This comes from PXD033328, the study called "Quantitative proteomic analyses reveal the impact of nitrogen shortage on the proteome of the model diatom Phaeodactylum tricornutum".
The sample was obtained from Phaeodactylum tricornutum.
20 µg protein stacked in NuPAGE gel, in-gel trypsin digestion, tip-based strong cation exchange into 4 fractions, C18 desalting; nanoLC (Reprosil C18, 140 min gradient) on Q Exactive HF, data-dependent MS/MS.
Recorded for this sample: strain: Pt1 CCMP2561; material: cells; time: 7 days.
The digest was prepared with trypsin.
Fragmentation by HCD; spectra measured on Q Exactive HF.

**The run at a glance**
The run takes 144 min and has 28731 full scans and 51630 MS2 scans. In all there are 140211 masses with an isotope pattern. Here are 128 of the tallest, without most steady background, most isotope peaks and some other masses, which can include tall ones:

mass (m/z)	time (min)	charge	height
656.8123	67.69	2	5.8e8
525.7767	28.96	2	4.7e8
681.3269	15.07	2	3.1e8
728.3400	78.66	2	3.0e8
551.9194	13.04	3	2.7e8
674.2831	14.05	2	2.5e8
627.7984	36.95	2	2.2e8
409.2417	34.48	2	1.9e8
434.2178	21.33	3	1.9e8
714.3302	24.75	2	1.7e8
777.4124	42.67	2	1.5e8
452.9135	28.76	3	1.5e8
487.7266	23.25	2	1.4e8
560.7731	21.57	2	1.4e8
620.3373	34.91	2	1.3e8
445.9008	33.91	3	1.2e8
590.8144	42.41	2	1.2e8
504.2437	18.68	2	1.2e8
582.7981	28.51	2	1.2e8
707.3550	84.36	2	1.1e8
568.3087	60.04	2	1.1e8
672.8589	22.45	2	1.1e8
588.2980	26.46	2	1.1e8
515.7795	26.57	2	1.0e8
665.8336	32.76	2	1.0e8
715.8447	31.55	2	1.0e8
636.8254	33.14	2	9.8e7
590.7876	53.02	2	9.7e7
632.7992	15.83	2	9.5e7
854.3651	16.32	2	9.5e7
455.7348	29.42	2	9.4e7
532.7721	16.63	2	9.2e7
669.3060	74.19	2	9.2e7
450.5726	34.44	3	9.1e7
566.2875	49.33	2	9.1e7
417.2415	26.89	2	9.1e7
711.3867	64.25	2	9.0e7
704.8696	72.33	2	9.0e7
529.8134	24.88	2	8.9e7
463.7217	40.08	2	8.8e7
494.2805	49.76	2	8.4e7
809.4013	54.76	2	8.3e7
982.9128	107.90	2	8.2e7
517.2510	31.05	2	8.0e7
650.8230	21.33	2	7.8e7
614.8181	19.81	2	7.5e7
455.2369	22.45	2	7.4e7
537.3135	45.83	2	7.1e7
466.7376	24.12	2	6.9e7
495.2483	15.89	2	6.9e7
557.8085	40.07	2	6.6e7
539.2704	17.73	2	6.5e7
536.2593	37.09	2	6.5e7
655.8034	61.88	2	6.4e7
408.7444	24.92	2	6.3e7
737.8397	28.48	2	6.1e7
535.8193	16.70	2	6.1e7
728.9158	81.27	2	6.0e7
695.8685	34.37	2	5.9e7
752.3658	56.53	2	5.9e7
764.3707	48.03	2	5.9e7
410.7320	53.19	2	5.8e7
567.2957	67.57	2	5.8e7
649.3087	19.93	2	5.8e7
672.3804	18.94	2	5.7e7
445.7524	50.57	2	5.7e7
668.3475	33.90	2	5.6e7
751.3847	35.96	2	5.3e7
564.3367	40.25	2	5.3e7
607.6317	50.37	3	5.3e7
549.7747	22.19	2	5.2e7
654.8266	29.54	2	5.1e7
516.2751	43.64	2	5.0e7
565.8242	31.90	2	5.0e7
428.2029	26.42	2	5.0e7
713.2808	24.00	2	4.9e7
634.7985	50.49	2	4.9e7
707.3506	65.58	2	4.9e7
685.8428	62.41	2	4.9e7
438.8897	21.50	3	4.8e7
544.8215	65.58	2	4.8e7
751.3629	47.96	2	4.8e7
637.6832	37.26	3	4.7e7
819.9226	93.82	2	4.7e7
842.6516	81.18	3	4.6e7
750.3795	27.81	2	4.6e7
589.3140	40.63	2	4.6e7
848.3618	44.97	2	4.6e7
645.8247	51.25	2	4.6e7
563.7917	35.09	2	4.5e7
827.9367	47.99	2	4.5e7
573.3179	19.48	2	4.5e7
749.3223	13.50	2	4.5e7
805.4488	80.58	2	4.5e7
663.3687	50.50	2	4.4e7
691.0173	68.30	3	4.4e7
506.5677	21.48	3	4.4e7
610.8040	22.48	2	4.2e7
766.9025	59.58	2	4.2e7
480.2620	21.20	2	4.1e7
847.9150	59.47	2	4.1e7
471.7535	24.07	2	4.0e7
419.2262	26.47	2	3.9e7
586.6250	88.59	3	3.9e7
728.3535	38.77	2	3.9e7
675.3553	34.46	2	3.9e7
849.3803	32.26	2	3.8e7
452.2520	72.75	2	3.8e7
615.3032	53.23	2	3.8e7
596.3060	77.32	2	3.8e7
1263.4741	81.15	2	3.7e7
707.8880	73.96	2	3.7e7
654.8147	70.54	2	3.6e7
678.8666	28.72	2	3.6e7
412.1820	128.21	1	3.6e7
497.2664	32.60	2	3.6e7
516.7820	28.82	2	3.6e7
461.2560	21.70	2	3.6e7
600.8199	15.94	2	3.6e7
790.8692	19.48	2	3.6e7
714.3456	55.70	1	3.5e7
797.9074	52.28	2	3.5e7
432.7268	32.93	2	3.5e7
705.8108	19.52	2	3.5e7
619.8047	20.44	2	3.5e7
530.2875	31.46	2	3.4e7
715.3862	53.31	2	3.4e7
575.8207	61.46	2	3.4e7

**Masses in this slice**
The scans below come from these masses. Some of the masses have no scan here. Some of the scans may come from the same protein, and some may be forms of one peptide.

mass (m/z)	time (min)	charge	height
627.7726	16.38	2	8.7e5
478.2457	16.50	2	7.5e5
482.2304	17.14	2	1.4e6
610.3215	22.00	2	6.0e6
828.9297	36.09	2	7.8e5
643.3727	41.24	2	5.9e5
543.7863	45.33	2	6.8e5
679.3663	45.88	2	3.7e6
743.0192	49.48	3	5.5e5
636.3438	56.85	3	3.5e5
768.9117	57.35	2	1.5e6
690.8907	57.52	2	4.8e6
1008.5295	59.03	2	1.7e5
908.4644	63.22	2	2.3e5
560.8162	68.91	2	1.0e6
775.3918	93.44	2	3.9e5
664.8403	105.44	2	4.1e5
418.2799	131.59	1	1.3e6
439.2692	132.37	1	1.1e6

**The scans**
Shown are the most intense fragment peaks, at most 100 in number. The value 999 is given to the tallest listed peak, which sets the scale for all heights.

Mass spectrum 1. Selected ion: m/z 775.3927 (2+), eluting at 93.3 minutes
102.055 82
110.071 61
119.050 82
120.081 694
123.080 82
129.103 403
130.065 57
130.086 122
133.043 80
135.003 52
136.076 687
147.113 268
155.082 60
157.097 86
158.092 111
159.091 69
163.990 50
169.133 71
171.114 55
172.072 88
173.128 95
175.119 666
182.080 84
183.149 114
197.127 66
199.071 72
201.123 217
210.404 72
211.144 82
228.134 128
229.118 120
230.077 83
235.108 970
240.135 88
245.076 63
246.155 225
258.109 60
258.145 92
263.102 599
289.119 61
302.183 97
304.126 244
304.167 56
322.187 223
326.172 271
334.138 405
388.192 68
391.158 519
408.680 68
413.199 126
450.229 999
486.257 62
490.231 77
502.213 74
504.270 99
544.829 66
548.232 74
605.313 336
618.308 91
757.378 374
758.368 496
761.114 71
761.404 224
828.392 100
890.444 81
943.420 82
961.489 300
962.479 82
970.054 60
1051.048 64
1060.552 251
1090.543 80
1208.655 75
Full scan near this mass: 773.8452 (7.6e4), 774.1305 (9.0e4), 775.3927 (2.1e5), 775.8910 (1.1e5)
Annotation:
y1+	147.113
y4+	504.270
y5+	605.313
y7+	761.404
y8+	890.444
y9+	961.489
y10+	1060.552
b2+	263.102
b3+	334.138
b4+	391.158
b5+	490.231
y1-H2O+	129.103
y1-NH3+	130.086
y2-H2O+	258.145
y4-H2O+	486.257
b9-H2O+	828.392
a2+	235.108
int(AGV)	228.134
int(AEG)	258.109
immonium E	102.055
immonium F	120.081
Leading candidate: DFAGVVAEGVTDIEK
Confidence: almost certain, 99%
Other candidates: none close

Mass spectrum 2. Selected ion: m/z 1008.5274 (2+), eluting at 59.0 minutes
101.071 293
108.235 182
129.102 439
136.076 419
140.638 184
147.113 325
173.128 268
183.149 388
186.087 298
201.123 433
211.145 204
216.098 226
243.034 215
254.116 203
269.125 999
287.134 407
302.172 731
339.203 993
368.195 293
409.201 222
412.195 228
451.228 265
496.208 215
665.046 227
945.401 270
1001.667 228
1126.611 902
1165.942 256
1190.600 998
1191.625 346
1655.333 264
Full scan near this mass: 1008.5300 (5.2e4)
Annotation:
y1+	147.113
y4+	496.208
y11+	1190.600
b2+	186.087
b3+	287.134
y1-H2O+	129.102
y11-CH4SO+	1126.611
b3-H2O+	269.125
b4-H2O+	368.195
int(TVT)	302.172
int(PIQ)	339.203
immonium Q	101.071
Leading candidate: ANTVTPIQPNATVVLDM[Oxidation]SK as its M+1 isotope
Confidence: highly likely, 90%
Other candidates: none close

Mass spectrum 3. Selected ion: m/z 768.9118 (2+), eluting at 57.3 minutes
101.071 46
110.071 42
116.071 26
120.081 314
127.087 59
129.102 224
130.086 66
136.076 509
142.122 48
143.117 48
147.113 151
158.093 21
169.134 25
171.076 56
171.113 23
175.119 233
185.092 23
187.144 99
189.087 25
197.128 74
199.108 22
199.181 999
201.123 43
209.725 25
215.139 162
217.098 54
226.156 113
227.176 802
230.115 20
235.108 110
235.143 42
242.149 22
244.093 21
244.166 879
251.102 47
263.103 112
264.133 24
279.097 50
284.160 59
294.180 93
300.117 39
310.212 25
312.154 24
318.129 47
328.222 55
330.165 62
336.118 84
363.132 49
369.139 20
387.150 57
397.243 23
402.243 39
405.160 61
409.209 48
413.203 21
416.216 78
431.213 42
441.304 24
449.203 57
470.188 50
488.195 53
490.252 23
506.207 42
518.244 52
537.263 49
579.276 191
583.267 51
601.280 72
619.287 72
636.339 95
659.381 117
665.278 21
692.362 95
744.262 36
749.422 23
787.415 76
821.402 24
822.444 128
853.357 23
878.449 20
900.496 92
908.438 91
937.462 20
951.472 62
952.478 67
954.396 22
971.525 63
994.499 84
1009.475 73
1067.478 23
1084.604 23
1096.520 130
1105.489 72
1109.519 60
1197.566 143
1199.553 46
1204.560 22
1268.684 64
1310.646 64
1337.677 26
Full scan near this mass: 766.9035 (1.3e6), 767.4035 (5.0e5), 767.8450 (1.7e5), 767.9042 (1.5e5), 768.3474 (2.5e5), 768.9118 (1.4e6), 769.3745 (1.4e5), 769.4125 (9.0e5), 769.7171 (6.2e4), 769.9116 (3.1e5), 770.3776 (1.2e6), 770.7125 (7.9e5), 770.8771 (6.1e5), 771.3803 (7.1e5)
Annotation:
y1+	147.113
y2+	244.166
y4+	416.216
y5+	579.276
y6+	692.362
y7+	821.402
y8+	908.438
y9+	1009.475
y10+	1096.520
y11+	1197.566
y12+	1310.646
b2+	227.176
b4+	441.304
y1-H2O+	129.102
y1-NH3+	130.086
y2-H2O+	226.156
a2+	199.181
int(TS-H2O)	171.076
int(LT-CO)	187.144
int(TS)	189.087
int(LT-H2O)	197.128
int(LT)	215.139
int(TSE-H2O)	300.117
int(LLT-H2O)	310.212
int(SEI-H2O)	312.154
int(TSE)	318.129
int(LLT)	328.222
int(SEI)	330.165
int(YGD)	336.118
int(STSE)	405.160
int(TSEI)	431.213
int(IYGD)	449.203
immonium Y	136.076
Leading candidate: ILLTSTSEIYGDPK
Confidence: almost certain, 99%
Other candidates: none close
Probable co-eluting peptide: FDYDGDYGTVLNR, charge 2, m/z 767.84; its peaks: y1+ 175.119, b2+ 263.103, y3+ 402.243, y6+ 659.381, y7+ 822.444, y9+ 994.499, y10+ 1109.519

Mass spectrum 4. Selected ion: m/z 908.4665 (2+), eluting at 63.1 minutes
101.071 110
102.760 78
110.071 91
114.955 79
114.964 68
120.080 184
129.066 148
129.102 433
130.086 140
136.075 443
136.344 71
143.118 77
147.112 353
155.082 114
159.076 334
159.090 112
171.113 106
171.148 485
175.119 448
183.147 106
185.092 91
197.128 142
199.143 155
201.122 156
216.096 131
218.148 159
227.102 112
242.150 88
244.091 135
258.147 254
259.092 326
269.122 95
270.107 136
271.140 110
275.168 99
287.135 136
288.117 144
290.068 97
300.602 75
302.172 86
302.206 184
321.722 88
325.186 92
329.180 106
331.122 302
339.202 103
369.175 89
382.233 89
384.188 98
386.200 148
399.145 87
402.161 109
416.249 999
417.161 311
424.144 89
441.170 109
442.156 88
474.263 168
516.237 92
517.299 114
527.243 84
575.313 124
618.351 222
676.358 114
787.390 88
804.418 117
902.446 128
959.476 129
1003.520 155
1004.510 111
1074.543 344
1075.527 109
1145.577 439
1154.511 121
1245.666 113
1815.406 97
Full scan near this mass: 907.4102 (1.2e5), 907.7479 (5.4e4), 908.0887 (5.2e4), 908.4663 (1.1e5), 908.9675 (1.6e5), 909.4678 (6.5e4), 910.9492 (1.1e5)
Annotation:
y1+	147.112
y2+	218.148
y4+	416.249
y5+	517.299
y6+	618.351
y7+	804.418
y10+	1003.520
y11+	1074.543
y12+	1145.577
b2+	216.096
b3+	331.122
b4+	402.161
y1-H2O+	129.102
y1-NH3+	130.086
y2-NH3+	201.122
y3-NH3+	302.172
y7-NH3+	787.390
b5-H2O+	441.170
b5-NH3+	442.156
int(AGL)	242.150
int(DAG)	244.091
int(AAGA)	271.140
immonium W	159.090
Leading candidate: TNDAGLVAAGAAWTTPTAK
Confidence: almost certain, 99%
Other candidates: none close

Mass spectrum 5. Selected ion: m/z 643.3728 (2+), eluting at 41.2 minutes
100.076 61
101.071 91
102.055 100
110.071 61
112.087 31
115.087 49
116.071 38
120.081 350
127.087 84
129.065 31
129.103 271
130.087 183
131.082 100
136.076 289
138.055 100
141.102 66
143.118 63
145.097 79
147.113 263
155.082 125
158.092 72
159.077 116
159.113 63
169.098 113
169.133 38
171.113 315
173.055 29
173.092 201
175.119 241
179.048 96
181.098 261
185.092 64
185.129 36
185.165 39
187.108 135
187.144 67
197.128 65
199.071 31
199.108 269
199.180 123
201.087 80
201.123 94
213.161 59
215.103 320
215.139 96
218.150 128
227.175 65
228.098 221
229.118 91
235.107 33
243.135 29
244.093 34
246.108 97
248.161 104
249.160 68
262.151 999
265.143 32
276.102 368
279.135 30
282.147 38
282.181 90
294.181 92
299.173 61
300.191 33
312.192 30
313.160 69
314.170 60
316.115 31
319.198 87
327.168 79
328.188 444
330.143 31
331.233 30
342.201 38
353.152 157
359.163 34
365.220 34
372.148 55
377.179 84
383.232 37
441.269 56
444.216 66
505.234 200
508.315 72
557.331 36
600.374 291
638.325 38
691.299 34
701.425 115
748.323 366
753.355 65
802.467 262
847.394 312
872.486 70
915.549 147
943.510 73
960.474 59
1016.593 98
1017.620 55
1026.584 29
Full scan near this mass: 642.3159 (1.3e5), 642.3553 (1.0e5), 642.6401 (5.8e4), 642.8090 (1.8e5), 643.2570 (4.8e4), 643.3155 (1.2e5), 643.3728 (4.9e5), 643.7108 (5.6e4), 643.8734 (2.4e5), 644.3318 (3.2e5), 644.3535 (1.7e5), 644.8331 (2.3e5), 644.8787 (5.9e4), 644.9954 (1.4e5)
Annotation:
y1+	147.113
y2+	218.150
y3+	319.198
y6+	600.374
y7+	701.425
y8+	802.467
y9+	915.549
y10+	1016.593
y11++	557.331
b2+	173.092
y1-H2O+	129.103
y1-NH3+	130.087
y2-NH3+	201.123
b2-H2O+	155.082
a2+	145.097
Leading candidate: ATPTITTPALTAK
Confidence: almost certain, 99%
Other candidates: none close

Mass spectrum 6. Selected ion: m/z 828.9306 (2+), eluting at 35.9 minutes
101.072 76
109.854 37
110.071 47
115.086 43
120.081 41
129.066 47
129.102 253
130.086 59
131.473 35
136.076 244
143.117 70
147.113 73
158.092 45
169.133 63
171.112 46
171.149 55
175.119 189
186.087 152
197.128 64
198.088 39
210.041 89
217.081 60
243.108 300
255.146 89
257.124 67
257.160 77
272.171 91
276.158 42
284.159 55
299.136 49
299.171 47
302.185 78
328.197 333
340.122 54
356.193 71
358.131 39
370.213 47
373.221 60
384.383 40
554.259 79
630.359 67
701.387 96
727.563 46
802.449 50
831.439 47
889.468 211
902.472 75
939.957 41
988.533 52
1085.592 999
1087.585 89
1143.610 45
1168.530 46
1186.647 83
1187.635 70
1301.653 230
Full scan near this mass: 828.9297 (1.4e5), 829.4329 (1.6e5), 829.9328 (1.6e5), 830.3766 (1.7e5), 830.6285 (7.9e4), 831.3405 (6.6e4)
Annotation:
y1+	175.119
y2+	272.171
y3+	373.221
y6+	630.359
y7+	701.387
y8+	802.449
y9+	889.468
y10+	988.533
y11+	1085.592
y12+	1186.647
y13+	1301.653
b2+	129.066
b3+	186.087
b4+	243.108
b5+	356.193
y2-NH3+	255.146
b7-H2O+	554.259
a2+	101.072
a3+	158.092
a5+	328.197
int(GI-CO)	143.117
int(PV-CO)	169.133
int(GI)	171.112
int(PV)	197.128
int(DT)	217.081
int(PVS)	284.159
Leading candidate: AGGGIDTPVSTAGTVTPR
Confidence: almost certain, 99%
Other candidates: none close

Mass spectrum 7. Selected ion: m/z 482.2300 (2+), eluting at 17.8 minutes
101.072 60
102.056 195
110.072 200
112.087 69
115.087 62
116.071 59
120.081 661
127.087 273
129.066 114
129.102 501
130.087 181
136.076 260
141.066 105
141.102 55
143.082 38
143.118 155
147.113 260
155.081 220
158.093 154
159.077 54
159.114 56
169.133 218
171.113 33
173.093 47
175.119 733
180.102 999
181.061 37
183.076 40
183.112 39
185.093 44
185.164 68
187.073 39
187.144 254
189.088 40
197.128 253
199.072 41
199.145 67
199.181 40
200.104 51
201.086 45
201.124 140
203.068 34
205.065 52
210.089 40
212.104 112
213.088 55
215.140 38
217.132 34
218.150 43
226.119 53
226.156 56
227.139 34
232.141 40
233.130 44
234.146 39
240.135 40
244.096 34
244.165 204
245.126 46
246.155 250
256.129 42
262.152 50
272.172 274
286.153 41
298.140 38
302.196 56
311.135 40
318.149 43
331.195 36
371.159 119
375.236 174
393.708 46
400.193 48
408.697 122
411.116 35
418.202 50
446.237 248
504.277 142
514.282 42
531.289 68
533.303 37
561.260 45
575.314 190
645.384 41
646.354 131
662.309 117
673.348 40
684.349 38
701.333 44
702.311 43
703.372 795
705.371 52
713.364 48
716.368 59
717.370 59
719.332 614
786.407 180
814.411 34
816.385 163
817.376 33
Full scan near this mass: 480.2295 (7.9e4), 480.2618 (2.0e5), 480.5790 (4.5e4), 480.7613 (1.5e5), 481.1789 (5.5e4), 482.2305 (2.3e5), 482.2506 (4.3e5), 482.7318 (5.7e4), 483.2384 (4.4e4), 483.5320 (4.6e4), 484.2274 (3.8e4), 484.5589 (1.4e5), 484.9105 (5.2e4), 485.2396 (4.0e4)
Annotation:
y1+	175.119
y2+	246.155
y4+	446.237
y5+	561.260
y6+	662.309
y7+	719.332
y8+	816.385
y8++	408.697
b2+	245.126
y1-NH3+	158.093
y7-NH3+	702.311
a2+	217.132
int(PGT)	256.129
int(PGTD)	371.159
immonium E	102.056
immonium R-NH3	112.087
immonium F	120.081
Leading candidate: FPGTDAEAR
Confidence: almost certain, 99%
Other candidates: none close
Probable co-eluting peptide: LM[Oxidation]GAAELSR, charge 2, m/z 482.25; its peaks: y2+ 262.152, b3+ 318.149, y3+ 375.236, y4+ 504.277, y5+ 575.314, y6+ 646.354, y7+ 703.372

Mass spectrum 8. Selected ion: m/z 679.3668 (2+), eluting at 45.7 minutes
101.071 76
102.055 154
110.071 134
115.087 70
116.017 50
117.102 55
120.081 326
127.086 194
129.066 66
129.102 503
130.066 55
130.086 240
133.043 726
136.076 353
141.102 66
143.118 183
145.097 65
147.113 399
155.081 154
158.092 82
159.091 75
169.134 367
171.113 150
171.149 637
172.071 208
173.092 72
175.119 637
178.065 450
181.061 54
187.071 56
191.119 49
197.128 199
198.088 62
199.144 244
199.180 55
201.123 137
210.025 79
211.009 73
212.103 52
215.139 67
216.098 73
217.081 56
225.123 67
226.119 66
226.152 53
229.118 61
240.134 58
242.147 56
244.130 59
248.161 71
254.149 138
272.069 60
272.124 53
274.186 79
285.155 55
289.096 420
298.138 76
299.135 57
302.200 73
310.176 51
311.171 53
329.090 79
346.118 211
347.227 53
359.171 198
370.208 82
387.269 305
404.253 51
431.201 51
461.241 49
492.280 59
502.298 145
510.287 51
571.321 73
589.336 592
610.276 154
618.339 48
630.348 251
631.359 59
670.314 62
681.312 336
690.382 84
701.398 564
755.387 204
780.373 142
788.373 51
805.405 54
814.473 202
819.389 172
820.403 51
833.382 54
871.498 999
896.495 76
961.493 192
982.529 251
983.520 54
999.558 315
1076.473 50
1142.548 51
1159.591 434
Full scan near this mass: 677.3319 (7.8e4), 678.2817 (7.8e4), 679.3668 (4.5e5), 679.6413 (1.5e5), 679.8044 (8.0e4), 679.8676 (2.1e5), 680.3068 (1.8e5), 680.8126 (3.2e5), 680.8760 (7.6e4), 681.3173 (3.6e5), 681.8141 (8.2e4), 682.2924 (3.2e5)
Annotation:
y1+	175.119
y2+	274.186
y3+	387.269
y4+	502.298
y5+	630.348
y6+	701.398
y7+	814.473
y8+	871.498
y9+	999.558
y10+	1159.591
b2+	199.144
b3+	359.171
y1-NH3+	158.092
y9-NH3+	982.529
y10-NH3+	1142.548
a2+	171.149
int(GLA)	242.147
int(C[Carbamidomethyl]QG)	346.118
int(QGLA)	370.208
immonium Q	101.071
immonium C(cam)	133.043
Leading candidate: VVC[Carbamidomethyl]QGLAQDIVR
Confidence: almost certain, 99%
Other candidates: none close

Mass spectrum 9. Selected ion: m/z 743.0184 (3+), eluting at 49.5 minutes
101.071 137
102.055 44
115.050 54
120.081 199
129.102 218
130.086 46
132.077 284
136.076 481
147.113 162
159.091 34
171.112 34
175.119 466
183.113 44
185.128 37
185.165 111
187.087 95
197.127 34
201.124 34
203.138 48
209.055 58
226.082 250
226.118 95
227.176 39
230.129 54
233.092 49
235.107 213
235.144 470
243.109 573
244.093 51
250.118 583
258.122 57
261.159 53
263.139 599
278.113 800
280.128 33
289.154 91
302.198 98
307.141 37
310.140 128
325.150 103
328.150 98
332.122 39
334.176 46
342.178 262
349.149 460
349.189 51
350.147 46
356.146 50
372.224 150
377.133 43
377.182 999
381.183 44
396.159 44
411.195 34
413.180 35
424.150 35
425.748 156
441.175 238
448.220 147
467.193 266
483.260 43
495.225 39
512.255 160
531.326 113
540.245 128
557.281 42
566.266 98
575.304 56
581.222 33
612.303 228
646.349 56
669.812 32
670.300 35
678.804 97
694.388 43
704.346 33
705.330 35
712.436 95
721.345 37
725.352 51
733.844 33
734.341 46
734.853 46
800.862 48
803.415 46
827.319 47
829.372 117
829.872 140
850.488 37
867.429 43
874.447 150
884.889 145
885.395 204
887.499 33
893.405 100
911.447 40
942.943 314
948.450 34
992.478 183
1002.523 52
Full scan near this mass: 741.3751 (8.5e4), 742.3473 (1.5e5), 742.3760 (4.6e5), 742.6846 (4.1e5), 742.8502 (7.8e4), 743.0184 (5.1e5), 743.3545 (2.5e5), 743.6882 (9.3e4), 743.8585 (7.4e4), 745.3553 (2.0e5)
Annotation:
y1+	175.119
y5+	531.326
y6+	694.388
y7+	850.488
y7++	425.748
y8++	483.260
y10++	612.303
y11++	669.812
y13++	800.862
y14++	829.372
y15++	893.405
y16++	942.943
y17++	992.478
b2+	243.109
b3+	342.178
y12-H2O++	734.341
y15-NH3++	884.889
b2-NH3+	226.082
b3-NH3+	325.150
immonium Q	101.071
immonium E	102.055
immonium F	120.081
immonium Y	136.076
y14++ M+1	829.872
y15-NH3++ M+1	885.395
Leading candidate: NQVVQGDFDEEDRYSGVIR as its M+1 isotope
Confidence: almost certain, 99%
Other candidates: none close

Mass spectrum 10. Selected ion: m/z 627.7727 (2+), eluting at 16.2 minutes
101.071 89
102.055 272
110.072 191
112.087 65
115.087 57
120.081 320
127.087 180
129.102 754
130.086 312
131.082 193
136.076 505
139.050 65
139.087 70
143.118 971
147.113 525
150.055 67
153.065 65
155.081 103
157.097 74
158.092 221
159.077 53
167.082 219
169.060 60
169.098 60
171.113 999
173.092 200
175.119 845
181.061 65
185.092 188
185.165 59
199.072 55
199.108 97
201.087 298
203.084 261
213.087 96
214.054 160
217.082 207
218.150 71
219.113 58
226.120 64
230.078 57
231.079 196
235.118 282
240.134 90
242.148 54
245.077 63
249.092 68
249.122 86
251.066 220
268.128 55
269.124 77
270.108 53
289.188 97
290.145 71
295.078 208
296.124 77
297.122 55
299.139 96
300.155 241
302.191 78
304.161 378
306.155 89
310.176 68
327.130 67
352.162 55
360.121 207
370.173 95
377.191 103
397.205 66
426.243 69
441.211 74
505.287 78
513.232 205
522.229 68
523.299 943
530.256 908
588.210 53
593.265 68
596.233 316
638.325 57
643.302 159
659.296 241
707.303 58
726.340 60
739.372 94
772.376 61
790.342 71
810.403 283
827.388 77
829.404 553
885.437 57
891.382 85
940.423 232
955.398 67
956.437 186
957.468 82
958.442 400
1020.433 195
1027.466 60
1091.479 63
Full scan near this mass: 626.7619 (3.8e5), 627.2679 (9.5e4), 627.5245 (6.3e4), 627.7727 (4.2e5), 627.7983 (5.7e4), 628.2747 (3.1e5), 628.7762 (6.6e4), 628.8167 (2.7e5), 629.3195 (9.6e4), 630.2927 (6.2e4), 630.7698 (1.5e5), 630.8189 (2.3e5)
Annotation:
y1+	147.113
y2+	310.176
y3+	397.205
y5+	707.303
y7+	955.398
b2+	171.113
b3+	300.155
y1-H2O+	129.102
y1-NH3+	130.086
y6-CH4SO+	790.342
y8-CH4SO+	1020.433
a2+	143.118
immonium E	102.055
immonium Y	136.076
Leading candidate: VAETM[Oxidation]M[Oxidation]YSYK
Confidence: almost certain, 99%
Other candidates: none close
Probable co-eluting peptide: M[Oxidation]M[Oxidation]EGLEPEER, charge 2, m/z 626.76; its peaks: y1+ 175.119, b2+ 295.078, y2+ 304.161, y4+ 530.256, y5+ 659.296, y7+ 829.404, y8+ 958.442

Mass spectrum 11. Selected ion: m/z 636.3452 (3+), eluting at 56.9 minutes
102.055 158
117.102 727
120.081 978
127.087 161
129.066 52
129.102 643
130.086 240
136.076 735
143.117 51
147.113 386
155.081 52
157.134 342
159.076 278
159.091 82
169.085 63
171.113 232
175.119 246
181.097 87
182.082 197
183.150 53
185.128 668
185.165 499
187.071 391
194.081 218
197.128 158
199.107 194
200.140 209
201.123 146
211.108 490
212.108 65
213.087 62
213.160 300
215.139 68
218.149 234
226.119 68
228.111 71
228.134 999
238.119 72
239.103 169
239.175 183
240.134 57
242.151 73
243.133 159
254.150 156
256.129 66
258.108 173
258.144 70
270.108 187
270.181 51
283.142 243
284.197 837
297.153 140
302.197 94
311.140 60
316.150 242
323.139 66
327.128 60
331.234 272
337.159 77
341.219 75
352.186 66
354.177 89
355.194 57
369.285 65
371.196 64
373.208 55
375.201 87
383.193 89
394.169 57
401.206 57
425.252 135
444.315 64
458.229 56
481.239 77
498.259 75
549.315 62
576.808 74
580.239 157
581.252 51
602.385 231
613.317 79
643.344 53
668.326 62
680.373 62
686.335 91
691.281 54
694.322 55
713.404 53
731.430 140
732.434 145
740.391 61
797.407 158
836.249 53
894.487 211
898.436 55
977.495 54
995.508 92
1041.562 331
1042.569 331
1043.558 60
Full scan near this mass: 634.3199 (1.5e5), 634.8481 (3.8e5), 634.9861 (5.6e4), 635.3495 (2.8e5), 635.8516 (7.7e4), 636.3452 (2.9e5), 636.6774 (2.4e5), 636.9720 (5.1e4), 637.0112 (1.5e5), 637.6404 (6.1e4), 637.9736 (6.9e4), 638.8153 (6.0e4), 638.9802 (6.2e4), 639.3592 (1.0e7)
Annotation:
y3+	316.150
y5++	258.144
y7+	643.344
y8+	740.391
y9+	797.407
y11+	995.508
y11++	498.259
b2+	213.160
b7+	686.335
y11-H2O+	977.495
b7-H2O+	668.326
b9-H2O+	894.487
a2+	185.165
immonium E	102.055
Leading candidate: VLESAGEIIPTGPGAAKPEA
Confidence: highly likely, 90%
Other candidates: none close

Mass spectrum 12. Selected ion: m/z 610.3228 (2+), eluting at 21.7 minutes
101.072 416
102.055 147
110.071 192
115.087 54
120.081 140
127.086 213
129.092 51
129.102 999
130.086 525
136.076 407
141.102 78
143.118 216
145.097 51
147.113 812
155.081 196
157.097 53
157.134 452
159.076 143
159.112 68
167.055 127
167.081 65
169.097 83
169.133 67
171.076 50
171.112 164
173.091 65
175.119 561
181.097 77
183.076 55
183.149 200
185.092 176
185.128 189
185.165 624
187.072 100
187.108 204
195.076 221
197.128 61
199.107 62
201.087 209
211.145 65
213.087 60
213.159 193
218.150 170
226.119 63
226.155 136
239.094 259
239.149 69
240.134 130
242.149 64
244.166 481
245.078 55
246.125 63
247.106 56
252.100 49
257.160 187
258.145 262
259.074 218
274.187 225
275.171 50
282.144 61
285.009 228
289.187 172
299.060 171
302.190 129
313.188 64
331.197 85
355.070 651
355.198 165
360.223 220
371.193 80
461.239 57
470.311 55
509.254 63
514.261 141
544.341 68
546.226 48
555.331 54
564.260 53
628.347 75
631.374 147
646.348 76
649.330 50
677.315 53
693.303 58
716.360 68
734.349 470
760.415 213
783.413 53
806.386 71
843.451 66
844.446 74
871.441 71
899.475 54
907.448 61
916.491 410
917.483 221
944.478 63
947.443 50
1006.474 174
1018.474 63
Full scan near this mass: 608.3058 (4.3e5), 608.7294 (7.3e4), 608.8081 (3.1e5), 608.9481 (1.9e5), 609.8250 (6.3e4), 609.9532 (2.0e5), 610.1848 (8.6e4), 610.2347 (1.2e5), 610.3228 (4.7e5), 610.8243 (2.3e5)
Annotation:
y1+	147.113
y2+	218.150
y3+	289.187
y4+	360.223
y6+	544.341
y7+	631.374
y8+	760.415
y9+	907.448
b2+	185.128
b3+	313.188
y1-H2O+	129.102
y1-NH3+	130.086
y9-CH4SO+	843.451
y10-NH3+	1018.474
y10-H2O++	509.254
a2+	157.134
immonium Q	101.072
immonium E	102.055
Leading candidate: ALQM[Oxidation]ESALAAAK
Confidence: almost certain, 99%
Other candidates: none close

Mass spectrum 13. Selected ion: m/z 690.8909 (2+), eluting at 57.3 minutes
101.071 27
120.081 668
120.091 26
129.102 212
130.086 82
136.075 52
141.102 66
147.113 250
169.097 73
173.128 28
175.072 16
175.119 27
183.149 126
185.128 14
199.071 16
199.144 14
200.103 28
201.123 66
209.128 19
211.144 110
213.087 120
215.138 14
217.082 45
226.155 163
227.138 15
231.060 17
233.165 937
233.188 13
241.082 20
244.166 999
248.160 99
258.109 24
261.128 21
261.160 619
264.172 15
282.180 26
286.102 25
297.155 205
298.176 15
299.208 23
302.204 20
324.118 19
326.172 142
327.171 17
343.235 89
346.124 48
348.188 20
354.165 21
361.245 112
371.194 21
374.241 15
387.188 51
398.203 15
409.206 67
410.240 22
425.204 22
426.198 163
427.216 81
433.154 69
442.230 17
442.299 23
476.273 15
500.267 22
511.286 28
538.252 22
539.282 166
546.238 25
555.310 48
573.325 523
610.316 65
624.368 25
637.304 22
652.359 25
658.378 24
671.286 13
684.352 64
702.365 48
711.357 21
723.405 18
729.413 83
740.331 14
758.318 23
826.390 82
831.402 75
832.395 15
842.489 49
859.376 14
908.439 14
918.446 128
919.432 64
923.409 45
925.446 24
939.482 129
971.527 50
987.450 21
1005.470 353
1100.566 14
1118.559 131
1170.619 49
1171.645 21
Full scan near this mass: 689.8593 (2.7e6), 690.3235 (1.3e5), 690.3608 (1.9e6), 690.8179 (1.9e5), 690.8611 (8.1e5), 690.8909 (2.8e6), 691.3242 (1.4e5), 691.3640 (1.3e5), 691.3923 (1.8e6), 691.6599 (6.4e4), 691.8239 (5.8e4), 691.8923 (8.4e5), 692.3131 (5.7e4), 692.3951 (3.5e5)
Annotation:
y1+	147.113
y2+	244.166
y3+	343.235
y4+	442.299
y6+	658.378
y7+	729.413
y8+	842.489
y9+	971.527
y11+	1170.619
b2+	211.144
b3+	282.180
b4+	410.240
b5+	539.282
b6+	652.359
b7+	723.405
b9+	939.482
y1-H2O+	129.102
y1-NH3+	130.086
y2-H2O+	226.155
y2-NH3+	227.138
b3-H2O+	264.172
a2+	183.149
a5+	511.286
a6+	624.368
int(PAQ)	297.155
int(QEL)	371.194
int(ATDV)	387.188
int(PAQE)	426.198
int(AQEL)	442.230
int(PAQELA)	610.316
immonium Q	101.071
Leading candidate: LPAQELATDVVPK
Confidence: almost certain, 99%
Other candidates: none close
Probable co-eluting peptide: LFISSEEPDLTK, charge 2, m/z 689.86; its peaks: y2+ 248.160, b2+ 261.160, y3+ 361.245, b3+ 374.241, y4+ 476.273, y5+ 573.325, y6+ 702.365, y8+ 918.446, y9+ 1005.470, y10+ 1118.559

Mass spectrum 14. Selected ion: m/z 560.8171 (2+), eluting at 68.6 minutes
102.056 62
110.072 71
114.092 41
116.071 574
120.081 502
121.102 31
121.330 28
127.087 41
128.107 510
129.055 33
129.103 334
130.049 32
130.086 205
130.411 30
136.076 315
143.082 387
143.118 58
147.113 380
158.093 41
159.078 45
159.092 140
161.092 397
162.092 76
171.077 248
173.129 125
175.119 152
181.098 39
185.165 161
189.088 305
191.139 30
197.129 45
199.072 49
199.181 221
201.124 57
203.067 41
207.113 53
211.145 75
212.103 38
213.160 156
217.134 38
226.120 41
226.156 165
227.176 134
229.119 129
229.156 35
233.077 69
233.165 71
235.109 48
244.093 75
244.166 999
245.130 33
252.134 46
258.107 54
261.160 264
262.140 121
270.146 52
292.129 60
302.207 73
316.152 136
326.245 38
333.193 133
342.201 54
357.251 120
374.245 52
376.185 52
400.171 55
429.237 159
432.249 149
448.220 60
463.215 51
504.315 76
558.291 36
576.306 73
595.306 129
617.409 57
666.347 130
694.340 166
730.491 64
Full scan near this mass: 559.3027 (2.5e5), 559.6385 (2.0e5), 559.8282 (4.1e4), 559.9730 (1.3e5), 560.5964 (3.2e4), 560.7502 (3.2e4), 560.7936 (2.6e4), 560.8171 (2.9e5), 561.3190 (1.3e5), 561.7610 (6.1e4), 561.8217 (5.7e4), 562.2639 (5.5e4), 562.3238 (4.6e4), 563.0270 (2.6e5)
Annotation:
y1+	147.113
y2+	244.166
y3+	357.251
y4+	504.315
y5+	617.409
y6+	730.491
b2+	189.088
y1-H2O+	129.103
y1-NH3+	130.086
y2-H2O+	226.156
b2-H2O+	171.077
b3-H2O+	258.107
a2+	161.092
int(SDI)	316.152
int(DII)	342.201
int(IIF)	374.245
int(SDII)	429.237
immonium F	120.081
Leading candidate: STSDIIFLPK
Confidence: almost certain, 99%
Other candidates: none close

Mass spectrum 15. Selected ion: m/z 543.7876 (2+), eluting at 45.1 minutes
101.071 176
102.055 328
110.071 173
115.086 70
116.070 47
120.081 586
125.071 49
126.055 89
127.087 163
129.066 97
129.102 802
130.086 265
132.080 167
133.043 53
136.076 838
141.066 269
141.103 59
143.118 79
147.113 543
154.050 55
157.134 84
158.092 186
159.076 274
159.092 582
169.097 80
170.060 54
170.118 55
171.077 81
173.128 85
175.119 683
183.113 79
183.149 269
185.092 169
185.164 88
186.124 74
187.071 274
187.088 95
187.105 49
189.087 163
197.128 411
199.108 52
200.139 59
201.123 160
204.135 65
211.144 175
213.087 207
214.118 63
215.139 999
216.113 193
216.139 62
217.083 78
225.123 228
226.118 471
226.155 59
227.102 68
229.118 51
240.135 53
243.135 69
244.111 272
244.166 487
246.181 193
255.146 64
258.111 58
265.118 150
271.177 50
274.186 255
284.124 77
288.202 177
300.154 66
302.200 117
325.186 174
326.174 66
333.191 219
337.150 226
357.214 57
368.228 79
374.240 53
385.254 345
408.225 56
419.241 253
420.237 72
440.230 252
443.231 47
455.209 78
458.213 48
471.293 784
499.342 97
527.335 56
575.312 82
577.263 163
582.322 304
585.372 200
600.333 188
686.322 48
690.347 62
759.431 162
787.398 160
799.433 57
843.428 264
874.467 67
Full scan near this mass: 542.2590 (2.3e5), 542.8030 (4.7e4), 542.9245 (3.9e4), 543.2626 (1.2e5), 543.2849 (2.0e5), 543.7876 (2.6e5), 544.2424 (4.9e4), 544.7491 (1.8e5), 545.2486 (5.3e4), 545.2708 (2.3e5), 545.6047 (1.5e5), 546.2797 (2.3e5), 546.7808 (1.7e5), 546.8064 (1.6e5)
Annotation:
y1+	147.113
y2+	246.181
y3+	374.240
y4+	471.293
y5+	600.333
y7+	843.428
b2+	243.135
b3+	300.154
y1-H2O+	129.102
y1-NH3+	130.086
y3-NH3+	357.214
y5-H2O+	582.322
b2-H2O+	225.123
a1+	102.055
a2+	215.139
int(PQV)	325.186
immonium Q	101.071
immonium W	159.092
Leading candidate: ELGWEPQVK as its M+1 isotope
Confidence: almost certain, 99%
Other candidates: none close

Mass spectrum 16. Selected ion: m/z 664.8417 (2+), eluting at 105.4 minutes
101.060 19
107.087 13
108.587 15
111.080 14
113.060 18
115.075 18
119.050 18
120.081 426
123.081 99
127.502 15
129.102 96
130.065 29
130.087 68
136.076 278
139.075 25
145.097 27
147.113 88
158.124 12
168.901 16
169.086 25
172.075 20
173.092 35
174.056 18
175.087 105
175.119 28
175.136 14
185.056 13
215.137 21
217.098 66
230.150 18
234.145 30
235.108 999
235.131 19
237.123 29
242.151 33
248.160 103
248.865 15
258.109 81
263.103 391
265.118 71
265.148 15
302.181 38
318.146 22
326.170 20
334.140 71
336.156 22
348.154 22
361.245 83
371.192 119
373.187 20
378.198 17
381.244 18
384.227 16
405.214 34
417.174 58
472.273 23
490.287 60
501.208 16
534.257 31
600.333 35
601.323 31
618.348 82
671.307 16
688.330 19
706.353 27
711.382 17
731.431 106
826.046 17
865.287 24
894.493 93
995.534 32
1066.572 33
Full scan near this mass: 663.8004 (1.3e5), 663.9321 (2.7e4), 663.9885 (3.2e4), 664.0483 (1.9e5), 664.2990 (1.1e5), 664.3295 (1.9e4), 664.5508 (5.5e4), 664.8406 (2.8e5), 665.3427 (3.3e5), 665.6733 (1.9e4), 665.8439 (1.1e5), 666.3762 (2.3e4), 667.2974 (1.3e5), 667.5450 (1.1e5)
Annotation:
y1+	147.113
y2+	248.160
y3+	361.245
y4+	490.287
y5+	618.348
y6+	731.431
y7+	894.493
y8+	995.534
y9+	1066.572
b2+	263.103
b3+	334.140
y1-H2O+	129.102
y1-NH3+	130.087
y2-H2O+	230.150
y4-H2O+	472.273
y5-H2O+	600.333
y5-NH3+	601.323
b4-H2O+	417.174
a2+	235.108
int(AT-CO)	145.097
int(AT)	173.092
int(LT)	215.137
int(TY-CO)	237.123
int(IQ)	242.151
int(QE)	258.109
int(TY)	265.118
int(ATY-H2O)	318.146
int(ATY)	336.156
int(IQE)	371.192
int(YIQ)	405.214
int(YIQE)	534.257
immonium F	120.081
immonium Y	136.076
Leading candidate: DFATYIQELTK
Confidence: almost certain, 99%
Other candidates: none close

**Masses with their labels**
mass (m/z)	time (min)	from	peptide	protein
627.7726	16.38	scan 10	VAETM[Oxidation]M[Oxidation]YSYK	UDP-glucuronate decarboxylase (B7GEG7)
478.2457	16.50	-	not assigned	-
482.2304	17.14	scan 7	FPGTDAEAR	Uncharacterized protein (B7G0P4)
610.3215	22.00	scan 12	ALQM[Oxidation]ESALAAAK	Uncharacterized protein (B7G0P4)
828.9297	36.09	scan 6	AGGGIDTPVSTAGTVTPR	LsmAD domain-containing protein (B7FW14)
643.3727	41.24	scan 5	ATPTITTPALTAK	LsmAD domain-containing protein (B7FW14)
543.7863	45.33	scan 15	ELGWEPQVK as its M+1 isotope	UDP-glucuronate decarboxylase (B7GEG7)
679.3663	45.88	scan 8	VVC[Carbamidomethyl]QGLAQDIVR	Uncharacterized protein (B7G0P4)
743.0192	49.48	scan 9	NQVVQGDFDEEDRYSGVIR as its M+1 isotope	LsmAD domain-containing protein (B7FW14)
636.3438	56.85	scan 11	VLESAGEIIPTGPGAAKPEA	UDP-glucuronate decarboxylase (B7GEG7)
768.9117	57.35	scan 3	ILLTSTSEIYGDPK	UDP-glucuronate decarboxylase (B7GEG7)
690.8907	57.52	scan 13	LPAQELATDVVPK	Uncharacterized protein (B7G0P4)
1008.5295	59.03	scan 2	ANTVTPIQPNATVVLDM[Oxidation]SK as its M+1 isotope	LsmAD domain-containing protein (B7FW14)
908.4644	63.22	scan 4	TNDAGLVAAGAAWTTPTAK	LsmAD domain-containing protein (B7FW14)
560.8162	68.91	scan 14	STSDIIFLPK	UDP-glucuronate decarboxylase (B7GEG7)
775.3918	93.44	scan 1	DFAGVVAEGVTDIEK	UDP-glucuronate decarboxylase (B7GEG7)
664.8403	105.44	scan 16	DFATYIQELTK	UDP-glucuronate decarboxylase (B7GEG7)
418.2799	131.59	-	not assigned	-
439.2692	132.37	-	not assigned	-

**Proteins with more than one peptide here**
- Scans 1, 3, 10, 11, 14, 15 and 16: 7 peptides of UDP-glucuronate decarboxylase (PHATRDRAFT_41531, B7GEG7). These scans cover residues 142-156, 298-311, 338-347, 434-454, 472-480 and 495-514 of its 514 residues.
- Scans 2, 4, 5, 6 and 9: 5 peptides of LsmAD domain-containing protein (PHATRDRAFT_44892, B7FW14). These scans cover residues 140-158, 194-230, 302-320 and 394-406 of its 755 residues.
- Scans 7, 8, 12 and 13: 4 peptides of Uncharacterized protein (PHATRDRAFT_12762, B7G0P4). These scans cover residues 74-86, 90-101, 204-215 and 231-239 of its 282 residues.